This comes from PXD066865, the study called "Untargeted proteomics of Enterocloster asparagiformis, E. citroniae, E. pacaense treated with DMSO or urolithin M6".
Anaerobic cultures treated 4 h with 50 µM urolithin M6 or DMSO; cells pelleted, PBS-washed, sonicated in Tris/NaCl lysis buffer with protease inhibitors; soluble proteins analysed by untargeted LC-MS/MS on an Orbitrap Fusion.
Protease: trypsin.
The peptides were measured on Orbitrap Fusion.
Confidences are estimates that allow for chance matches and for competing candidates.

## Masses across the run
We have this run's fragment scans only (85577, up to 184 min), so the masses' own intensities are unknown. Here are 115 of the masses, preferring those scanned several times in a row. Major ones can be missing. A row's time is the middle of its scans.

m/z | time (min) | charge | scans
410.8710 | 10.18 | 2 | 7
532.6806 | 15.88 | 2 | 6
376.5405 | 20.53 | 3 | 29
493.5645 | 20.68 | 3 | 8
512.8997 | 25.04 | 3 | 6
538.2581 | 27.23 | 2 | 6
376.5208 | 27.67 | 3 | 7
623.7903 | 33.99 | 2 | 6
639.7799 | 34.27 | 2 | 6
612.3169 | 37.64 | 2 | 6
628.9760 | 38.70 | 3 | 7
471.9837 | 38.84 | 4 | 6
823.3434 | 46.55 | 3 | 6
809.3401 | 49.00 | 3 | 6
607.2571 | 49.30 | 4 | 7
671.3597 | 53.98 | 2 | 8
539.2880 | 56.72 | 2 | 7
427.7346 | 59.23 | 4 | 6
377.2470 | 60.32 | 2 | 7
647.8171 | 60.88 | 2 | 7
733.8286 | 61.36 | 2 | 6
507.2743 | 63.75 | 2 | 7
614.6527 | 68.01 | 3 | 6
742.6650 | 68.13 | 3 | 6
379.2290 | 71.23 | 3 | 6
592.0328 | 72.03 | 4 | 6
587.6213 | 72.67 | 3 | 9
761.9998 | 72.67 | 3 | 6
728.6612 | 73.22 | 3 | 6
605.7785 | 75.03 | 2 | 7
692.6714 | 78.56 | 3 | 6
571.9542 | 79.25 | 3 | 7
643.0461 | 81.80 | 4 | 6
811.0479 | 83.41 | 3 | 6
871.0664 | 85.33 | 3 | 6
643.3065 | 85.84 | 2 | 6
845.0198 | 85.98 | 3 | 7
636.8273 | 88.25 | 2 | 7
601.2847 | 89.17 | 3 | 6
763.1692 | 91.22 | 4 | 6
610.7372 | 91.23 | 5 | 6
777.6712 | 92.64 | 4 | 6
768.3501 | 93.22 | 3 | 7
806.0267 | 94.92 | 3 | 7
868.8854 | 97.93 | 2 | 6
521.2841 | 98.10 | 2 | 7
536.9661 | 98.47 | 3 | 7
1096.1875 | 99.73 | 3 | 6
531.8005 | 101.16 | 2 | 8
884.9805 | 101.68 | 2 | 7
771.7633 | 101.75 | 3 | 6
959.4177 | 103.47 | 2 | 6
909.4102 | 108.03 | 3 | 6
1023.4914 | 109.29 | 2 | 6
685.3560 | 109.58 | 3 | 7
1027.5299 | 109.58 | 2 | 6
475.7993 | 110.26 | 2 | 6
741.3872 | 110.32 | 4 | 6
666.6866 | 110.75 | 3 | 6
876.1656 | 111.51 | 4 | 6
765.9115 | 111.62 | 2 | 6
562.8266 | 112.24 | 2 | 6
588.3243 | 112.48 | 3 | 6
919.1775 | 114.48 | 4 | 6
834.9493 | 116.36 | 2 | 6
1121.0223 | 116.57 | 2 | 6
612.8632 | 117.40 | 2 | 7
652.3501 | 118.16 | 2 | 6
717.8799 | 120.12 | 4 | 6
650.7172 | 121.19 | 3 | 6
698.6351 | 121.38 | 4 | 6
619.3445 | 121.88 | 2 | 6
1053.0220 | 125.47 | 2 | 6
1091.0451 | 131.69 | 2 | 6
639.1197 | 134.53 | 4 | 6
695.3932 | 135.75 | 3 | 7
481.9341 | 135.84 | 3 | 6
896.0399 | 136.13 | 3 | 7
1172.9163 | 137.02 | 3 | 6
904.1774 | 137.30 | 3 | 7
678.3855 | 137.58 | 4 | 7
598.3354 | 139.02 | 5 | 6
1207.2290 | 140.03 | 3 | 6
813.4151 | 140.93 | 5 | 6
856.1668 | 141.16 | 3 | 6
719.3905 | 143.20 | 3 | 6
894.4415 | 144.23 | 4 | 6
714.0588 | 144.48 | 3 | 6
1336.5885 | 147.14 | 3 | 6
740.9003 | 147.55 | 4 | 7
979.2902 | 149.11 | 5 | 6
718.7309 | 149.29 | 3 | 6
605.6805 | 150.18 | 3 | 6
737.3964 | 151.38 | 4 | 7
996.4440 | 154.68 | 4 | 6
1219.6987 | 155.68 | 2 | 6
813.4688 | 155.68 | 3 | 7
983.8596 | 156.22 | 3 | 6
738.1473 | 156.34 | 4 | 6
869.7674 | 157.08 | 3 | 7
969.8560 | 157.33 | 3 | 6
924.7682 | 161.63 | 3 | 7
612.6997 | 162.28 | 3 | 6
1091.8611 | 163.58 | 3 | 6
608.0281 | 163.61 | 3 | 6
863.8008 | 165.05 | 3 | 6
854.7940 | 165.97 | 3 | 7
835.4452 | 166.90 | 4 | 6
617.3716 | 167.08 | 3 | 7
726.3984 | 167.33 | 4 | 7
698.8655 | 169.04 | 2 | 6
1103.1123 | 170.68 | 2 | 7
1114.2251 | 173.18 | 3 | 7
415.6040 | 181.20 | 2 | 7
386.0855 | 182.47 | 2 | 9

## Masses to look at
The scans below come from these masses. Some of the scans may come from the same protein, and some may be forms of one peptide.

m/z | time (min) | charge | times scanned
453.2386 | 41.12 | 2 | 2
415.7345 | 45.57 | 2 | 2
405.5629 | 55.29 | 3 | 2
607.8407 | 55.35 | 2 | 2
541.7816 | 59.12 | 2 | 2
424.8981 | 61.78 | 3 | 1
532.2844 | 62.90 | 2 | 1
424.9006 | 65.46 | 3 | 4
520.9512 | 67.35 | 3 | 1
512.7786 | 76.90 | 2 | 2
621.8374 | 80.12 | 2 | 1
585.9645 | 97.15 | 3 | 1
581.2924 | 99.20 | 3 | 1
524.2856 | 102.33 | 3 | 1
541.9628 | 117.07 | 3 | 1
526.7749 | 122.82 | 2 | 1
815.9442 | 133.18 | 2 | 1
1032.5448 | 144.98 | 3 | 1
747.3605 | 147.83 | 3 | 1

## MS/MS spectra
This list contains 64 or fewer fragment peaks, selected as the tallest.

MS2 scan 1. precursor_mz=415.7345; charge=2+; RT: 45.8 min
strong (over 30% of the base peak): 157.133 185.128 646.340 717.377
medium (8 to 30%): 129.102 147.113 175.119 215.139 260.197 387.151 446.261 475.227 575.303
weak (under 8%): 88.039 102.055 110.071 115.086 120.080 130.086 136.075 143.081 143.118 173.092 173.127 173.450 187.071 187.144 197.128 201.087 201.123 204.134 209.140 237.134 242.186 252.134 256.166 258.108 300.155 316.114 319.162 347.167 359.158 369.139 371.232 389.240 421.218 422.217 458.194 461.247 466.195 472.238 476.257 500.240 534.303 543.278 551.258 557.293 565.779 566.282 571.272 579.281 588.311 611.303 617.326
Peptide: LAAEGELK (0.99)
From: Glucose-1-phosphate cytidylyltransferase (rfbF, C0D8H5, [Clostridium] asparagiforme)
Fragment assignments:
147.113,y1 +K
260.197,y2 +L
389.240,y3 +E
446.261,y4 +G
575.303,y5 +E
646.340,y6 +A
717.377,y7 +A
185.128,b2 +LA
256.166,b3 +A
571.272,b6 +EGE
129.102,y1-H2O
130.086,y1-NH3
242.186,y2-H2O
371.232,y3-H2O
557.293,y5-H2O
157.133,a2
543.278,a6
115.086,AA-CO internal
143.081,AA internal
173.092,AE-CO internal
187.071,EG internal
201.087,AE internal
258.108,AEG internal
300.155,GEL internal
316.114,EGE internal
387.151,AEGE internal
102.055,imm(E)

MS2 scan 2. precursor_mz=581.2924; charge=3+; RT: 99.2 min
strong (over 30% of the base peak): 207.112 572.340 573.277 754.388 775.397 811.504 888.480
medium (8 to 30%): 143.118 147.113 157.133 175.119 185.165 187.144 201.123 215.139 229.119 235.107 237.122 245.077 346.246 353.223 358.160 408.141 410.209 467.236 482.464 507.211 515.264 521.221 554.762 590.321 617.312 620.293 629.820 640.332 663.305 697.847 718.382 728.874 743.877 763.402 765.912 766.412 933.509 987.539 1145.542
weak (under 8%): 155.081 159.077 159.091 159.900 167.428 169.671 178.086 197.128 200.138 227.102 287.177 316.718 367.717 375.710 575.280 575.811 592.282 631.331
Peptide: SFLDEYVIGQDEAKK (0.99)
From: a variant or close relative of ATP-dependent Clp protease ATP-binding subunit ClpX (clpX, A0ABV1DIU1, Enterocloster hominis)
Fragment assignments:
147.113,y1 +K
346.246,y3 +AK
590.321,y5 +DE
718.382,y6 +Q
775.397,y7 +G
888.480,y8 +I
575.811,y10²⁺ +YV
640.332,y11²⁺ +E
697.847,y12²⁺ +D
754.388,y13²⁺ +L
235.107,b2 +SF
631.331,y11-H2O²⁺
207.112,a2
200.138,AK internal
201.123,LD-CO internal
229.119,LD internal
245.077,DE internal
358.160,LDE internal
408.141,DEY internal
507.211,DEYV internal

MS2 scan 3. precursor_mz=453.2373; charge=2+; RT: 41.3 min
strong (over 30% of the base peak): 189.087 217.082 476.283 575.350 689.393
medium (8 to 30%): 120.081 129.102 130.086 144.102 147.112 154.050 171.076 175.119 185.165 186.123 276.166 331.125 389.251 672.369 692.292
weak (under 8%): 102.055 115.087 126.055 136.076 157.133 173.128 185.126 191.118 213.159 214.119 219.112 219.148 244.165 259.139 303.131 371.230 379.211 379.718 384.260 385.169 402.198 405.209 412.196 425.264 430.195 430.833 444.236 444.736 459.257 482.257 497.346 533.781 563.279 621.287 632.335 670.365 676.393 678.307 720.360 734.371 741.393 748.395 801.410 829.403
Peptide: SENVSITR (0.99)
From: ATP-dependent Clp protease ATP-binding subunit ClpX (clpX, A0ABV1DIU1, Enterocloster hominis)
Fragment assignments:
175.119,y1 +R
276.166,y2 +T
389.251,y3 +I
476.283,y4 +S
575.350,y5 +V
689.393,y6 +N
217.082,b2 +SE
331.125,b3 +N
430.195,b4 +V
259.139,y2-NH3
459.257,y4-NH3
672.369,y6-NH3
801.410,y7-NH3
189.087,a2
303.131,a3
402.198,a4
444.236,precursor-H2O²⁺
186.123,NV-CO internal
214.119,NV internal
102.055,imm(E)

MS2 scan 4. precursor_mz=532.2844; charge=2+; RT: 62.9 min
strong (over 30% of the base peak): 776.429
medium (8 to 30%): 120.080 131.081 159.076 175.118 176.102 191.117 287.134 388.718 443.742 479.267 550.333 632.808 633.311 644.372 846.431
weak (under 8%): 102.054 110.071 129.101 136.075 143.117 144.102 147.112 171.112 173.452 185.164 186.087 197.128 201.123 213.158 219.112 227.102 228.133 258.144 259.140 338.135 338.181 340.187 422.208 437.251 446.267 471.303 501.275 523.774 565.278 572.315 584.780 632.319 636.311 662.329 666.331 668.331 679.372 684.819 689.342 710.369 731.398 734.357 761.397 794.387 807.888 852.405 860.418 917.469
Peptide: TGQPELVYR at M+1 (0.99)
From: ATP-dependent Clp protease ATP-binding subunit ClpX (clpX, A0ABV1DIU1, Enterocloster hominis)
Fragment assignments:
175.118,y1 +R
338.181,y2 +Y
437.251,y3 +V
550.333,y4 +L
679.372,y5 +E
340.187,y5²⁺
776.429,y6 +P
388.718,y6²⁺
159.076,b2 +TG
287.134,b3 +Q
443.742,y7-H2O²⁺
131.081,a2
259.140,a3
185.164,LV-CO internal
186.087,GQ internal
213.158,LV internal
227.102,PE internal
102.054,imm(E)
136.075,imm(Y)

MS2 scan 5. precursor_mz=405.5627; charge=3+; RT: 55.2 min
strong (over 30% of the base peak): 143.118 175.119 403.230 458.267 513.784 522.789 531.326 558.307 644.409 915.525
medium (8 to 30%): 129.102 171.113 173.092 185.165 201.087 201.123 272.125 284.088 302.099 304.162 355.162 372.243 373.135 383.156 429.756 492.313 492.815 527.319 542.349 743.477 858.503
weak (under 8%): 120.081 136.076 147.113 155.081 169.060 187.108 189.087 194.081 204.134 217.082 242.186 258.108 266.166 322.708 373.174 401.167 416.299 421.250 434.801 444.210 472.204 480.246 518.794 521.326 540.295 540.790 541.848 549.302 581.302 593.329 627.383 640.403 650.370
Peptide: VAEGDVIKVER (0.99)
From: Large ribosomal subunit protein bL21 (rplU, A0A3E2VIY1, Enterocloster citroniae)
Fragment assignments:
175.119,y1 +R
304.162,y2 +E
403.230,y3 +V
531.326,y4 +K
266.166,y4²⁺
644.409,y5 +I
322.708,y5²⁺
743.477,y6 +V
372.243,y6²⁺
858.503,y7 +D
429.756,y7²⁺
915.525,y8 +G
458.267,y8²⁺
522.789,y9²⁺ +E
558.307,y10²⁺ +A
171.113,b2 +VA
472.204,b5 +EGD
627.383,y5-NH3
513.784,y9-H2O²⁺
549.302,y10-H2O²⁺
143.118,a2
444.210,a5
173.092,AE-CO internal
201.087,AE internal
242.186,IK internal
258.108,AEG internal
272.125,GDV internal
284.088,EGD-H2O internal
302.099,EGD internal
373.135,AEGD internal
401.167,EGDV internal

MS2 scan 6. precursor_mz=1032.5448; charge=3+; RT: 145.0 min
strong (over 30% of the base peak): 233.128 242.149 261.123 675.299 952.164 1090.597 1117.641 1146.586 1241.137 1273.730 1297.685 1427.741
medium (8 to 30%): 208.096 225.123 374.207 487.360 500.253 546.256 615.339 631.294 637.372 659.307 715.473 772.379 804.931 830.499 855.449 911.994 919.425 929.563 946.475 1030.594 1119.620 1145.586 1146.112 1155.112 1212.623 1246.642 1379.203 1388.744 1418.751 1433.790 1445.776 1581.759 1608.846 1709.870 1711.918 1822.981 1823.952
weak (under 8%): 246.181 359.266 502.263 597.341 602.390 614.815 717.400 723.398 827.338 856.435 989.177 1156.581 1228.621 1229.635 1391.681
Peptide: IQPYIGDEPFLLTYGDGVSTVDLDKLVK (0.99)
From: Glucose-1-phosphate cytidylyltransferase (rfbF, C0D8H5, [Clostridium] asparagiforme)
Fragment assignments:
246.181,y2 +VK
359.266,y3 +L
487.360,y4 +K
602.390,y5 +D
715.473,y6 +L
830.499,y7 +D
929.563,y8 +V
1030.594,y9 +T
1117.641,y10 +S
1273.730,y12 +GV
637.372,y12²⁺
1388.744,y13 +D
1445.776,y14 +G
723.398,y14²⁺
1608.846,y15 +Y
804.931,y15²⁺
1709.870,y16 +T
855.449,y16²⁺
1822.981,y17 +L
911.994,y17²⁺
1090.597,y20²⁺ +PFL
1155.112,y21²⁺ +E
1212.623,y22²⁺ +D
1241.137,y23²⁺ +G
1297.685,y24²⁺ +I
1379.203,y25²⁺ +Y
1427.741,y26²⁺ +P
952.164,y26³⁺
242.149,b2 +IQ
502.263,b4 +PY
615.339,b5 +I
1146.112,y21-H2O²⁺
1146.586,y21-NH3²⁺
1418.751,y26-H2O²⁺
225.123,b2-NH3
597.341,b5-H2O
233.128,PY-CO internal
261.123,PY internal
374.207,PYI internal
546.256,PYIGD internal
675.299,PYIGDE internal

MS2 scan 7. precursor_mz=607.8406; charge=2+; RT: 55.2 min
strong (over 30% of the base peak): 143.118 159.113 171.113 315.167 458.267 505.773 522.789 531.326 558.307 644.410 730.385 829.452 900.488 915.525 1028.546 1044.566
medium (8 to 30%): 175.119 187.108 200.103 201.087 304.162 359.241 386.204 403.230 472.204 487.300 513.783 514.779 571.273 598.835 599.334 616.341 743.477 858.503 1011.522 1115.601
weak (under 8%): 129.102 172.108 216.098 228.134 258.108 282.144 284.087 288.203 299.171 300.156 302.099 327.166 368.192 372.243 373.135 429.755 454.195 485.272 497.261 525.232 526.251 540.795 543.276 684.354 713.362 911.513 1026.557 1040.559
The same neutral mass as scan 5, in a different charge state and at about the same time. Recurring here: that scan's y6, y6²⁺, y7, y7²⁺, y8, y8²⁺, y9²⁺ and y10²⁺.
Peptide: VAEGDVIKVER (0.99)
From: Large ribosomal subunit protein bL21 (rplU, A0A3E2VIY1, Enterocloster citroniae)
Fragment assignments:
175.119,y1 +R
304.162,y2 +E
403.230,y3 +V
531.326,y4 +K
644.410,y5 +I
743.477,y6 +V
372.243,y6²⁺
858.503,y7 +D
429.755,y7²⁺
915.525,y8 +G
458.267,y8²⁺
1044.566,y9 +E
522.789,y9²⁺
1115.601,y10 +A
558.307,y10²⁺
171.113,b2 +VA
300.156,b3 +E
472.204,b5 +GD
571.273,b6 +V
684.354,b7 +I
911.513,b9 +KV
1040.559,b10 +E
386.204,y3-NH3
1026.557,y9-H2O
513.783,y9-H2O²⁺
282.144,b3-H2O
454.195,b5-H2O
143.118,a2
543.276,a6
598.835,precursor-H2O²⁺
599.334,precursor-NH3²⁺
201.087,AE internal
258.108,AEG internal
284.087,EGD-H2O internal
302.099,EGD internal
373.135,AEGD internal
Another precursor seems to contribute: SVQAVNEQALR (2+, m/z 607.83): b2 187.108, y2 288.203, b3 315.167, y3 359.241, b5 485.272, y4 487.300, y5 616.341, y6 730.385, y7 829.452, y8 900.488, y9 1028.546

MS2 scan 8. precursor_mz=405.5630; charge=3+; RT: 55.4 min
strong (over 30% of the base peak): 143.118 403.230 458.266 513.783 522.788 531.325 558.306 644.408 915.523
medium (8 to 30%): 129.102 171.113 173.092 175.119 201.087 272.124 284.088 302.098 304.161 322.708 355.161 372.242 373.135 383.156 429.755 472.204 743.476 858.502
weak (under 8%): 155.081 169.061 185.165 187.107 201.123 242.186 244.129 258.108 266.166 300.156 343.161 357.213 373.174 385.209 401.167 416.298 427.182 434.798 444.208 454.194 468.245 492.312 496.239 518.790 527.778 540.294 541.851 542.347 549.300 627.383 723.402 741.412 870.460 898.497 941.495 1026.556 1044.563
The same neutral mass as scan 7, at another charge and at about the same time. Recurring here: that scan's y6²⁺, y7, y7²⁺, y8, y8²⁺, y9, y9²⁺ and y10²⁺.
Peptide: VAEGDVIKVER (0.99)
From: Large ribosomal subunit protein bL21 (rplU, A0A3E2VIY1, Enterocloster citroniae)
Fragment assignments:
175.119,y1 +R
304.161,y2 +E
403.230,y3 +V
531.325,y4 +K
266.166,y4²⁺
644.408,y5 +I
322.708,y5²⁺
743.476,y6 +V
372.242,y6²⁺
858.502,y7 +D
429.755,y7²⁺
915.523,y8 +G
458.266,y8²⁺
1044.563,y9 +E
522.788,y9²⁺
558.306,y10²⁺ +A
171.113,b2 +VA
300.156,b3 +E
472.204,b5 +GD
627.383,y5-NH3
898.497,y8-NH3
1026.556,y9-H2O
513.783,y9-H2O²⁺
549.300,y10-H2O²⁺
454.194,b5-H2O
143.118,a2
444.208,a5
173.092,AE-CO internal
201.087,AE internal
242.186,IK internal
258.108,AEG internal
272.124,GDV internal
284.088,EGD-H2O internal
302.098,EGD internal
357.213,KVE internal
373.135,AEGD internal
385.209,GDVI internal
401.167,EGDV internal

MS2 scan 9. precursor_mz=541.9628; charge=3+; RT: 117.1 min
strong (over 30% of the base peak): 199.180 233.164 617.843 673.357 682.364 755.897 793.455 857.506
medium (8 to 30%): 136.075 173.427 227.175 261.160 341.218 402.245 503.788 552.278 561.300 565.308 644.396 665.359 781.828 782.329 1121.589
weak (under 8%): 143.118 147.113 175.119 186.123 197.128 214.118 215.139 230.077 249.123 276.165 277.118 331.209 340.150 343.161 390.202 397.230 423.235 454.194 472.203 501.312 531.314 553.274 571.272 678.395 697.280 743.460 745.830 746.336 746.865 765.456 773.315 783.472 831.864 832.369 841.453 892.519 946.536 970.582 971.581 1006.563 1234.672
Peptide: LFELDNVKLEFTR (0.99)
From: ATP-dependent Clp protease ATP-binding subunit ClpX (clpX, A0ABV1DIU1, Enterocloster hominis)
Fragment assignments:
175.119,y1 +R
276.165,y2 +T
423.235,y3 +F
552.278,y4 +E
665.359,y5 +L
793.455,y6 +K
397.230,y6²⁺
892.519,y7 +V
1006.563,y8 +N
503.788,y8²⁺
1121.589,y9 +D
561.300,y9²⁺
1234.672,y10 +L
617.843,y10²⁺
682.364,y11²⁺ +E
755.897,y12²⁺ +F
261.160,b2 +LF
390.202,b3 +E
673.357,y11-H2O²⁺
233.164,a2
186.123,NV-CO internal
214.118,NV internal
230.077,DN internal
249.123,FT internal
277.118,FE internal
343.161,LDN internal
472.203,ELDN internal

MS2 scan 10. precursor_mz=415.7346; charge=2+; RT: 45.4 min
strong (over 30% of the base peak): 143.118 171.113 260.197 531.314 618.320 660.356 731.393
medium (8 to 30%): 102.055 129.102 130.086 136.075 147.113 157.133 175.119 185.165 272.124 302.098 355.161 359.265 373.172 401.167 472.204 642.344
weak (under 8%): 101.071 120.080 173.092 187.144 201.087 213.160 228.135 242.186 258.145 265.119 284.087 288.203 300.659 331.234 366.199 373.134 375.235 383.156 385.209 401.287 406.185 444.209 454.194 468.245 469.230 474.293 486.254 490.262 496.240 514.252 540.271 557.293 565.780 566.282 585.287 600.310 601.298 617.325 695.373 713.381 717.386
Relative to scan 5, the neutral mass is about 384.21 Da lighter. The peaks in common include scan 5's b2 and b5. Moved by the same mass: scan 5's y4 to 147.113 (y1 here), y5 to 260.197 (y2 here), y6 to 359.265 (y3 here), y7 to 474.293 (y4 here), y8 to 531.314 (y5 here).
Peptide: VAEGDVIK (0.99)
From: Large ribosomal subunit protein bL21 (rplU, A0A3E2VIY1, Enterocloster citroniae)
Fragment assignments:
147.113,y1 +K
260.197,y2 +I
359.265,y3 +V
474.293,y4 +D
531.314,y5 +G
660.356,y6 +E
731.393,y7 +A
366.199,y7²⁺
171.113,b2 +VA
472.204,b5 +EGD
129.102,y1-H2O
130.086,y1-NH3
242.186,y2-H2O
642.344,y6-H2O
713.381,y7-H2O
454.194,b5-H2O
143.118,a2
444.209,a5
173.092,AE-CO internal
185.165,VI-CO internal
201.087,AE internal
213.160,VI internal
272.124,GDV internal
284.087,EGD-H2O internal
302.098,EGD internal
373.134,AEGD internal
385.209,GDVI internal
401.167,EGDV internal
102.055,imm(E)

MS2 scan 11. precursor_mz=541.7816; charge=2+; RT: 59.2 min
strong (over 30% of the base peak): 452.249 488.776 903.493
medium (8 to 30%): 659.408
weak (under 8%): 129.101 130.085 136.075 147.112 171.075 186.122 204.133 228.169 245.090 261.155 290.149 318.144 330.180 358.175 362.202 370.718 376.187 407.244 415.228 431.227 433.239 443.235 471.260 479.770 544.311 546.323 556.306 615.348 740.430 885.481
Peptide: (+42.01)-M(+15.99)YAIIATGGK (0.90)
From: Large ribosomal subunit protein bL21 (rplU, A0A3E2VIY1, Enterocloster citroniae)
Fragment assignments:
147.112,y1 +K
204.133,y2 +G
261.155,y3 +G
362.202,y4 +T
433.239,y5 +A
546.323,y6 +I
659.408,y7 +I
129.101,y1-H2O
130.085,y1-NH3
186.122,y2-H2O
415.228,y5-H2O
136.075,imm(Y)

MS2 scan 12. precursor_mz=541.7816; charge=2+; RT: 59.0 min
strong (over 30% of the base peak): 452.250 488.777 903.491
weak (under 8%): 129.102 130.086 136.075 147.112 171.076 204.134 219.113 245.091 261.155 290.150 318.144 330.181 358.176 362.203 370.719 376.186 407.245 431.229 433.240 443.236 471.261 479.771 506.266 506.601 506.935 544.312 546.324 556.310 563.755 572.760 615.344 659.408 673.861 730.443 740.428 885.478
Same precursor as scan 11 and at about the same time. Recurring here: that scan's y1, y2, y3, y4, y5, y6 and y7.
Peptide: (+42.01)-M(+15.99)YAIIATGGK (0.90)
From: Large ribosomal subunit protein bL21 (rplU, A0A3E2VIY1, Enterocloster citroniae)
Fragment assignments:
147.112,y1 +K
204.134,y2 +G
261.155,y3 +G
362.203,y4 +T
433.240,y5 +A
546.324,y6 +I
659.408,y7 +I
730.443,y8 +A
129.102,y1-H2O
130.086,y1-NH3
136.075,imm(Y)

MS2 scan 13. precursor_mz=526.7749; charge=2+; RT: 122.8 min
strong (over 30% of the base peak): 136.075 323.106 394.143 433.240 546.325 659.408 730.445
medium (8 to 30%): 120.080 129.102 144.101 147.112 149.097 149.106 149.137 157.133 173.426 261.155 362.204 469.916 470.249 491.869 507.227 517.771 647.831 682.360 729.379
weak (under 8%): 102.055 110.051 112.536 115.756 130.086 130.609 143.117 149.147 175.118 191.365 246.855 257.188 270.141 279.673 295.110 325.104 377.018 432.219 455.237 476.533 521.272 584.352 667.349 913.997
Relative to scan 11, this peptide measures about 30.01 Da lighter. The peaks in common include scan 11's y1, y3, y4, y5, y6 and y7.
Peptide: (+27.99)-MYAIIATGGK (0.80)
From: Large ribosomal subunit protein bL21 (rplU, A0A3E2VIY1, Enterocloster citroniae), if the peptide is right
Fragment assignments:
147.112,y1 +K
261.155,y3 +GG
362.204,y4 +T
433.240,y5 +A
546.325,y6 +I
659.408,y7 +I
730.445,y8 +A
323.106,b2 +(+27.99)-MY
394.143,b3 +A
507.227,b4 +I
129.102,y1-H2O
130.086,y1-NH3
295.110,a2
517.771,precursor-H2O²⁺
136.075,imm(Y)

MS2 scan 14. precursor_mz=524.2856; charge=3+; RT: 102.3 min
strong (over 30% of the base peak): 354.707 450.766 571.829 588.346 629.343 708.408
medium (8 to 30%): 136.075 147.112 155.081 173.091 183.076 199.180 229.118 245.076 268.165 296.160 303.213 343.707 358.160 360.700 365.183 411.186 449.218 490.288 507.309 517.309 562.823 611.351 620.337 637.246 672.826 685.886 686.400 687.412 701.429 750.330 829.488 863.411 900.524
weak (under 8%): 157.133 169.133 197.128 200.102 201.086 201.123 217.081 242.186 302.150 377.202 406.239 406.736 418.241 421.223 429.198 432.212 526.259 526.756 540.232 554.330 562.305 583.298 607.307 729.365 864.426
Peptide: EALDEIAQLAVDRK (0.99)
From: ATP-dependent Clp protease ATP-binding subunit ClpX (clpX, A0ABV1DIU1, Enterocloster hominis)
Fragment assignments:
147.112,y1 +K
303.213,y2 +R
418.241,y3 +D
517.309,y4 +V
588.346,y5 +A
701.429,y6 +L
829.488,y7 +Q
900.524,y8 +A
450.766,y8²⁺
507.309,y9²⁺ +I
571.829,y10²⁺ +E
629.343,y11²⁺ +D
685.886,y12²⁺ +L
201.086,b2 +EA
429.198,b4 +LD
406.239,y7-H2O²⁺
406.736,y7-NH3²⁺
562.823,y10-H2O²⁺
620.337,y11-H2O²⁺
183.076,b2-H2O
296.160,b3-H2O
411.186,b4-H2O
540.232,b5-H2O
173.091,a2
200.102,AQ internal
201.123,LD-CO internal
217.081,DE-CO internal
229.118,LD internal
245.076,DE internal
358.160,LDE internal
Another precursor seems to contribute: ILKDDYDPGFFIK (3+, m/z 524.28): y4 554.330, y5 611.351, y6 708.408, b7 863.411

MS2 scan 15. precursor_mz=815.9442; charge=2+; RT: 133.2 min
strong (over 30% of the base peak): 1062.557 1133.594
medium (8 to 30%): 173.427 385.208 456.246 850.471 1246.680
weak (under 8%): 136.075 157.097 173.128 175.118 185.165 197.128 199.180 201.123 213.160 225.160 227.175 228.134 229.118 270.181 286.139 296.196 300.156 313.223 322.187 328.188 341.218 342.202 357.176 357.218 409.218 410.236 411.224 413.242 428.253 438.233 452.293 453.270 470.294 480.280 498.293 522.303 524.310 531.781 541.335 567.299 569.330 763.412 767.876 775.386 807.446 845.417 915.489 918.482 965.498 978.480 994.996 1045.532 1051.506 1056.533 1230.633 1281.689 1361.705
Peptide: GVLDIAPDNTILSFR (0.99)
From: Glucose-1-phosphate cytidylyltransferase (rfbF, C0D8H5, [Clostridium] asparagiforme)
Fragment assignments:
175.118,y1 +R
322.187,y2 +F
409.218,y3 +S
522.303,y4 +L
850.471,y7 +NTI
965.498,y8 +D
1062.557,y9 +P
531.781,y9²⁺
1133.594,y10 +A
567.299,y10²⁺
1246.680,y11 +I
1361.705,y12 +D
157.097,b2 +GV
270.181,b3 +L
385.208,b4 +D
498.293,b5 +I
569.330,b6 +A
1045.532,y9-NH3
480.280,b5-H2O
978.480,b10-H2O
470.294,a5
541.335,a6
173.128,LS-CO internal
185.165,VL-CO internal
199.180,IL-CO internal
201.123,LS internal
213.160,VL internal
227.175,IL internal
229.118,LD internal
300.156,DIA internal
328.188,VLD internal
342.202,LDI internal
413.242,LDIA internal

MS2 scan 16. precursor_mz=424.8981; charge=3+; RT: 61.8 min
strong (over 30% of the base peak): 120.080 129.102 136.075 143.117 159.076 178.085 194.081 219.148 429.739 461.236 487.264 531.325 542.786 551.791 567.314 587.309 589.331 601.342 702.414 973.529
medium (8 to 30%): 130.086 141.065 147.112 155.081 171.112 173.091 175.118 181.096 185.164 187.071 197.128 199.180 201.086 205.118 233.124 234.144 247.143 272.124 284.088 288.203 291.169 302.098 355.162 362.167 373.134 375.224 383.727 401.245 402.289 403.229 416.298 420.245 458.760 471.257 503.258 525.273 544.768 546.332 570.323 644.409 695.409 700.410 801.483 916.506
Peptide: VAEGDVIK(+58.01)VER (0.30)
From: Large ribosomal subunit protein bL21 (rplU, A0A3E2VIY1, Enterocloster citroniae), if the peptide is right
Fragment assignments:
175.118,y1 +R
403.229,y3 +VE
589.331,y4 +K(+58.01)
702.414,y5 +I
801.483,y6 +V
401.245,y6²⁺
916.506,y7 +D
458.760,y7²⁺
973.529,y8 +G
487.264,y8²⁺
551.791,y9²⁺ +E
587.309,y10²⁺ +A
171.112,b2 +VA
542.786,y9-H2O²⁺
143.117,a2
272.124,GDV internal
284.088,EGD-H2O internal
302.098,EGD internal
373.134,AEGD internal

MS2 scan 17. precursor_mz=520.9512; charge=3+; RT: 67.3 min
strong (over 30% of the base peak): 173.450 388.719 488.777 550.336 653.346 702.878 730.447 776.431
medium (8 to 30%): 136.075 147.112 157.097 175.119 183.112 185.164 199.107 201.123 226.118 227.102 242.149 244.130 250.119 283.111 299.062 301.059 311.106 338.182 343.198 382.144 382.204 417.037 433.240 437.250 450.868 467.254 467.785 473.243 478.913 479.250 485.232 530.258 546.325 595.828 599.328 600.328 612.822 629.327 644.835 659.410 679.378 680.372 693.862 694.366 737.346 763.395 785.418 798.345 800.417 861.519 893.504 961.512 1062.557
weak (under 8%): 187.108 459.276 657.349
Peptide: GVVDKTGQPELVYR (0.99)
From: ATP-dependent Clp protease ATP-binding subunit ClpX (clpX, A0ABV1DIU1, Enterocloster hominis)
Fragment assignments:
175.119,y1 +R
338.182,y2 +Y
437.250,y3 +V
550.336,y4 +L
679.378,y5 +E
776.431,y6 +P
388.719,y6²⁺
961.512,y8 +GQ
1062.557,y9 +T
595.828,y10²⁺ +K
653.346,y11²⁺ +D
702.878,y12²⁺ +V
157.097,b2 +GV
600.328,b6
657.349,b7 +G
785.418,b8 +Q
693.862,b13²⁺
644.835,y11-NH3²⁺
694.366,y12-NH3²⁺
199.107,PE-CO internal
226.118,QP internal
227.102,PE internal
244.130,DK internal
343.198,VDK internal
136.075,imm(Y)
Another precursor seems to contribute: M(+15.99)YAIIATGGK (2+, m/z 520.78): y1 147.112, b2 311.106, b3 382.144, y5 433.240, y6 546.325, y7 659.410, y8 730.447, y9 893.504

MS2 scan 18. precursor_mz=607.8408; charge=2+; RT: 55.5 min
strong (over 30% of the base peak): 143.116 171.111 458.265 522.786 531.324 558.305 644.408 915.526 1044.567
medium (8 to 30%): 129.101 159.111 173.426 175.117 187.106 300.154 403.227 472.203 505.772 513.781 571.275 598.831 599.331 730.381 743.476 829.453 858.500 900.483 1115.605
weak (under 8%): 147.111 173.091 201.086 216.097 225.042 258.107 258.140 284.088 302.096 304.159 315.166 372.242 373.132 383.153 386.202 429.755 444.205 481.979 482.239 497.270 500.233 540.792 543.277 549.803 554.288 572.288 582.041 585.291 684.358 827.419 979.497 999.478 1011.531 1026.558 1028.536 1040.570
Same neutral mass as scan 8, in a different charge state and at about the same time. The peaks in common include scan 8's y6²⁺, y7, y7²⁺, y8, y8²⁺, y9, y9²⁺ and y10²⁺.
Peptide: VAEGDVIKVER (0.99)
From: Large ribosomal subunit protein bL21 (rplU, A0A3E2VIY1, Enterocloster citroniae)
Fragment assignments:
175.117,y1 +R
304.159,y2 +E
403.227,y3 +V
531.324,y4 +K
644.408,y5 +I
743.476,y6 +V
372.242,y6²⁺
858.500,y7 +D
429.755,y7²⁺
915.526,y8 +G
458.265,y8²⁺
1044.567,y9 +E
522.786,y9²⁺
1115.605,y10 +A
558.305,y10²⁺
171.111,b2 +VA
300.154,b3 +E
472.203,b5 +GD
571.275,b6 +V
684.358,b7 +I
1040.570,b10 +KVE
386.202,y3-NH3
1026.558,y9-H2O
513.781,y9-H2O²⁺
143.116,a2
444.205,a5
543.277,a6
598.831,precursor-H2O²⁺
599.331,precursor-NH3²⁺
173.091,AE-CO internal
201.086,AE internal
258.107,AEG internal
284.088,EGD-H2O internal
302.096,EGD internal
373.132,AEGD internal
Another precursor seems to contribute: SVQAVNEQALR (2+, m/z 607.83): b2 187.106, b3 315.166, y6 730.381, y7 829.453, y8 900.483

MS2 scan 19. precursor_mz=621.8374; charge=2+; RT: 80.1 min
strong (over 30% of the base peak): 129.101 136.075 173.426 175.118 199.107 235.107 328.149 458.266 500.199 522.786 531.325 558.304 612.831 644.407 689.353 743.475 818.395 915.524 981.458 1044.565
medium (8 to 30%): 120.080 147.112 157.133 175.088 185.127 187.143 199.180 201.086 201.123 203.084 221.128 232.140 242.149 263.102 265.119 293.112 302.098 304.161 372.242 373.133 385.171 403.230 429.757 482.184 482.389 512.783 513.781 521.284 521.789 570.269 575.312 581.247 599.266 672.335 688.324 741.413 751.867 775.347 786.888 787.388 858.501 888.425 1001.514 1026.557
Against scan 8, this peptide measures about 27.99 Da heavier. Shared peaks include that scan's y6²⁺, y7, y7²⁺, y8, y8²⁺, y9, y9²⁺ and y10²⁺. Moved by the same mass: scan 8's b2 to 199.107, b3 to 328.149, b5 to 500.199.
Peptide: (+27.99)-VAEGDVIKVER (0.90)
From: Large ribosomal subunit protein bL21 (rplU, A0A3E2VIY1, Enterocloster citroniae)
Fragment assignments:
175.118,y1 +R
304.161,y2 +E
403.230,y3 +V
531.325,y4 +K
644.407,y5 +I
743.475,y6 +V
372.242,y6²⁺
858.501,y7 +D
429.757,y7²⁺
915.524,y8 +G
458.266,y8²⁺
1044.565,y9 +E
522.786,y9²⁺
558.304,y10²⁺ +A
199.107,b2 +(+27.99)-VA
328.149,b3 +E
385.171,b4 +G
500.199,b5 +D
599.266,b6 +V
1026.557,y9-H2O
513.781,y9-H2O²⁺
482.184,b5-H2O
612.831,precursor-H2O²⁺
201.086,AE internal
302.098,EGD internal
373.133,AEGD internal

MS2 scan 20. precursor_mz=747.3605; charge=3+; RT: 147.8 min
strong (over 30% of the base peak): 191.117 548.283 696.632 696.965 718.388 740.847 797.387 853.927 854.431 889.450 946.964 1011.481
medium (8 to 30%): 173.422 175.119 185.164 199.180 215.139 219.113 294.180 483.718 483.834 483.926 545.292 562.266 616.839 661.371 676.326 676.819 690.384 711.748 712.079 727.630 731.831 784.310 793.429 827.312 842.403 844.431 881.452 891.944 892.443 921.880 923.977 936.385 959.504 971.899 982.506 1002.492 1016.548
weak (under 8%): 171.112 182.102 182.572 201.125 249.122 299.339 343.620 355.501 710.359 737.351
Peptide: AFEDALLELDDC[+58.0055]LRAQGFR (0.90)
From: Ferredoxin/flavodoxin (ABID13_000775, A0ABV2FSZ1, Enterocloster citroniae)
Fragment assignments:
175.119,y1 +R
562.266,y9²⁺
676.326,y11²⁺ +LD
740.847,y12²⁺ +E
797.387,y13²⁺ +L
853.927,y14²⁺ +L
889.450,y15²⁺ +A
946.964,y16²⁺ +D
1011.481,y17²⁺ +E
219.113,b2 +AF
191.117,a2
854.431,y14²⁺ M+1

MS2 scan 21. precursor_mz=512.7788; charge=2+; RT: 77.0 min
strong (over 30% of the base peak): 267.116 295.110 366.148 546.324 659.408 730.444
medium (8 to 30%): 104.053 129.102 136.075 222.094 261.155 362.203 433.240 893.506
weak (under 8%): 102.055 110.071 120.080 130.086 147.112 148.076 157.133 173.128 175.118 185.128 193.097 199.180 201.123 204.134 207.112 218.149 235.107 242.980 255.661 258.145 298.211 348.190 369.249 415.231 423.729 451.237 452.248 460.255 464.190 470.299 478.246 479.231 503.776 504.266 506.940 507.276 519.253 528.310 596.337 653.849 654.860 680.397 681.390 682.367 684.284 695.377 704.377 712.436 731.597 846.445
Against scan 11, the neutral mass is about 58.01 Da lighter. Recurring here: that scan's y1, y2, y3, y4, y5, y6 and y7.
Peptide: MYAIIATGGK (0.99)
From: Large ribosomal subunit protein bL21 (rplU, A0A3E2VIY1, Enterocloster citroniae)
Fragment assignments:
147.112,y1 +K
204.134,y2 +G
261.155,y3 +G
362.203,y4 +T
433.240,y5 +A
546.324,y6 +I
659.408,y7 +I
730.444,y8 +A
893.506,y9 +Y
295.110,b2 +MY
366.148,b3 +A
479.231,b4 +I
129.102,y1-H2O
130.086,y1-NH3
415.231,y5-H2O
528.310,y6-H2O
712.436,y8-H2O
267.116,a2
451.237,a4
503.776,precursor-H2O²⁺
504.266,precursor-NH3²⁺
157.133,AI-CO internal
185.128,AI internal
207.112,YA-CO internal
235.107,YA internal
298.211,AII internal
348.190,YAI internal
369.249,AIIA internal
104.053,imm(M)
136.075,imm(Y)

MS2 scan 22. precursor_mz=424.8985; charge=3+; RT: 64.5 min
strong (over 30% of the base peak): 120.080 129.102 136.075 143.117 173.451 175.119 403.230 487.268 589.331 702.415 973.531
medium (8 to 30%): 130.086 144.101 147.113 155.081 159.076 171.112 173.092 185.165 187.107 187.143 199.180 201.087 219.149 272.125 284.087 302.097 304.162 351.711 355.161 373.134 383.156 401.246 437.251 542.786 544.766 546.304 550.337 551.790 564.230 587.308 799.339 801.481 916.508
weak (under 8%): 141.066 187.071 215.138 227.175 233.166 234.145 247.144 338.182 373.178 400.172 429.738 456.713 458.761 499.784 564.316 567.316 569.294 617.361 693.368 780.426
Compared with scan 8, this peptide measures about 58.01 Da heavier. Shared peaks include scan 8's b2, y1, y2 and y3. Moved by the same mass, divided by the ion's charge: that scan's y4 to 589.331, y5 to 702.415, y5²⁺ to 351.711, y6 to 801.481, y6²⁺ to 401.246.
Peptide: VAEGDVIK(+58.01)VER (0.75)
From: Large ribosomal subunit protein bL21 (rplU, A0A3E2VIY1, Enterocloster citroniae), if the peptide is right
Fragment assignments:
175.119,y1 +R
304.162,y2 +E
403.230,y3 +V
589.331,y4 +K(+58.01)
702.415,y5 +I
351.711,y5²⁺
801.481,y6 +V
401.246,y6²⁺
916.508,y7 +D
458.761,y7²⁺
973.531,y8 +G
487.268,y8²⁺
551.790,y9²⁺ +E
587.308,y10²⁺ +A
171.112,b2 +VA
542.786,y9-H2O²⁺
143.117,a2
159.076,EG-CO internal
173.092,AE-CO internal
187.071,EG internal
201.087,AE internal
272.125,GDV internal
284.087,EGD-H2O internal
302.097,EGD internal
373.134,AEGD internal

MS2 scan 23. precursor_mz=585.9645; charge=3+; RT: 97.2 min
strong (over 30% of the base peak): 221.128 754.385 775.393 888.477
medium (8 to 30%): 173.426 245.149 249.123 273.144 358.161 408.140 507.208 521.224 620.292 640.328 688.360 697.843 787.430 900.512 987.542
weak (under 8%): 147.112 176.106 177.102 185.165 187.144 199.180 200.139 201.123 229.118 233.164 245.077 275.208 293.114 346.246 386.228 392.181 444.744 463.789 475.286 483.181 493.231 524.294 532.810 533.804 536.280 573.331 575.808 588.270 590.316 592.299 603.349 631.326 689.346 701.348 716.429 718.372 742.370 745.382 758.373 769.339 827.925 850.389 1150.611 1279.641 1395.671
Peptide: TFLDEYVIGQDEAKK (0.99)
From: ATP-dependent Clp protease ATP-binding subunit ClpX (clpX, A0ABV1DIU1, Enterocloster hominis)
Fragment assignments:
147.112,y1 +K
275.208,y2 +K
346.246,y3 +A
475.286,y4 +E
590.316,y5 +D
718.372,y6 +Q
775.393,y7 +G
888.477,y8 +I
444.744,y8²⁺
987.542,y9 +V
1150.611,y10 +Y
575.808,y10²⁺
1279.641,y11 +E
640.328,y11²⁺
697.843,y12²⁺ +D
754.385,y13²⁺ +L
827.925,y14²⁺ +F
249.123,b2 +TF
769.339,b6
701.348,y6-NH3
758.373,y7-NH3
631.326,y11-H2O²⁺
745.382,y13-H2O²⁺
588.270,b5-H2O
850.389,b7-H2O
221.128,a2
200.139,AK internal
201.123,LD-CO internal
229.118,LD internal
245.077,DE internal
293.114,EY internal
358.161,LDE internal
392.181,EYV internal
408.140,DEY internal
507.208,DEYV internal
521.224,LDEY internal

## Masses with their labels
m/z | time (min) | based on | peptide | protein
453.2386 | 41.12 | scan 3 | SENVSITR | clpX
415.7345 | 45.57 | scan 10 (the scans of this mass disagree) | VAEGDVIK | rplU
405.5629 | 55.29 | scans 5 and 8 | VAEGDVIKVER | rplU
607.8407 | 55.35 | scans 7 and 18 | VAEGDVIKVER | rplU
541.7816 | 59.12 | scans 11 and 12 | (+42.01)-M(+15.99)YAIIATGGK | rplU
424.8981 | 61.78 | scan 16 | VAEGDVIK(+58.01)VER (only a guess) | rplU, if the peptide is right
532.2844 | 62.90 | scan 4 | TGQPELVYR at M+1 | clpX
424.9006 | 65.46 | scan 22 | VAEGDVIK(+58.01)VER (uncertain) | rplU, if the peptide is right
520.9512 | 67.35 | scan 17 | GVVDKTGQPELVYR | clpX
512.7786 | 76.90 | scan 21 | MYAIIATGGK | rplU
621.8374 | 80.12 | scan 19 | (+27.99)-VAEGDVIKVER | rplU
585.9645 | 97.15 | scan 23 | TFLDEYVIGQDEAKK | clpX
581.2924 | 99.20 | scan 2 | SFLDEYVIGQDEAKK | a variant or close relative of clpX
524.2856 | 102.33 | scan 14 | EALDEIAQLAVDRK | clpX
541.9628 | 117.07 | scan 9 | LFELDNVKLEFTR | clpX
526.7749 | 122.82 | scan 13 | (+27.99)-MYAIIATGGK (uncertain) | rplU, if the peptide is right
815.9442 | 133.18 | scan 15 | GVLDIAPDNTILSFR | rfbF
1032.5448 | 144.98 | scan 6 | IQPYIGDEPFLLTYGDGVSTVDLDKLVK | rfbF
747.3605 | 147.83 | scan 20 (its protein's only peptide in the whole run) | AFEDALLELDDC[+58.0055]LRAQGFR | Ferredoxin/flavodoxin (A0ABV2FSZ1) (rests on one peptide)

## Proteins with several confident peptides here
- Scans 1, 6 and 15: 3 peptides of Glucose-1-phosphate cytidylyltransferase (rfbF, C0D8H5, [Clostridium] asparagiforme). These scans cover residues 113-140, 161-175 and 215-222 of its 258 residues.
- Scans 2, 3, 4, 9, 14, 17 and 23: 7 peptides of ATP-dependent Clp protease ATP-binding subunit ClpX (clpX, A0ABV1DIU1, Enterocloster hominis) or of its close relatives.
- Scans 5, 7, 8, 10, 11, 12, 18, 19 and 21: 3 peptides of Large ribosomal subunit protein bL21 (rplU, A0A3E2VIY1, Enterocloster citroniae). These scans cover residues 1-10 and 14-24 of its 102 residues. Scans 13, 16 and 22 may belong here too.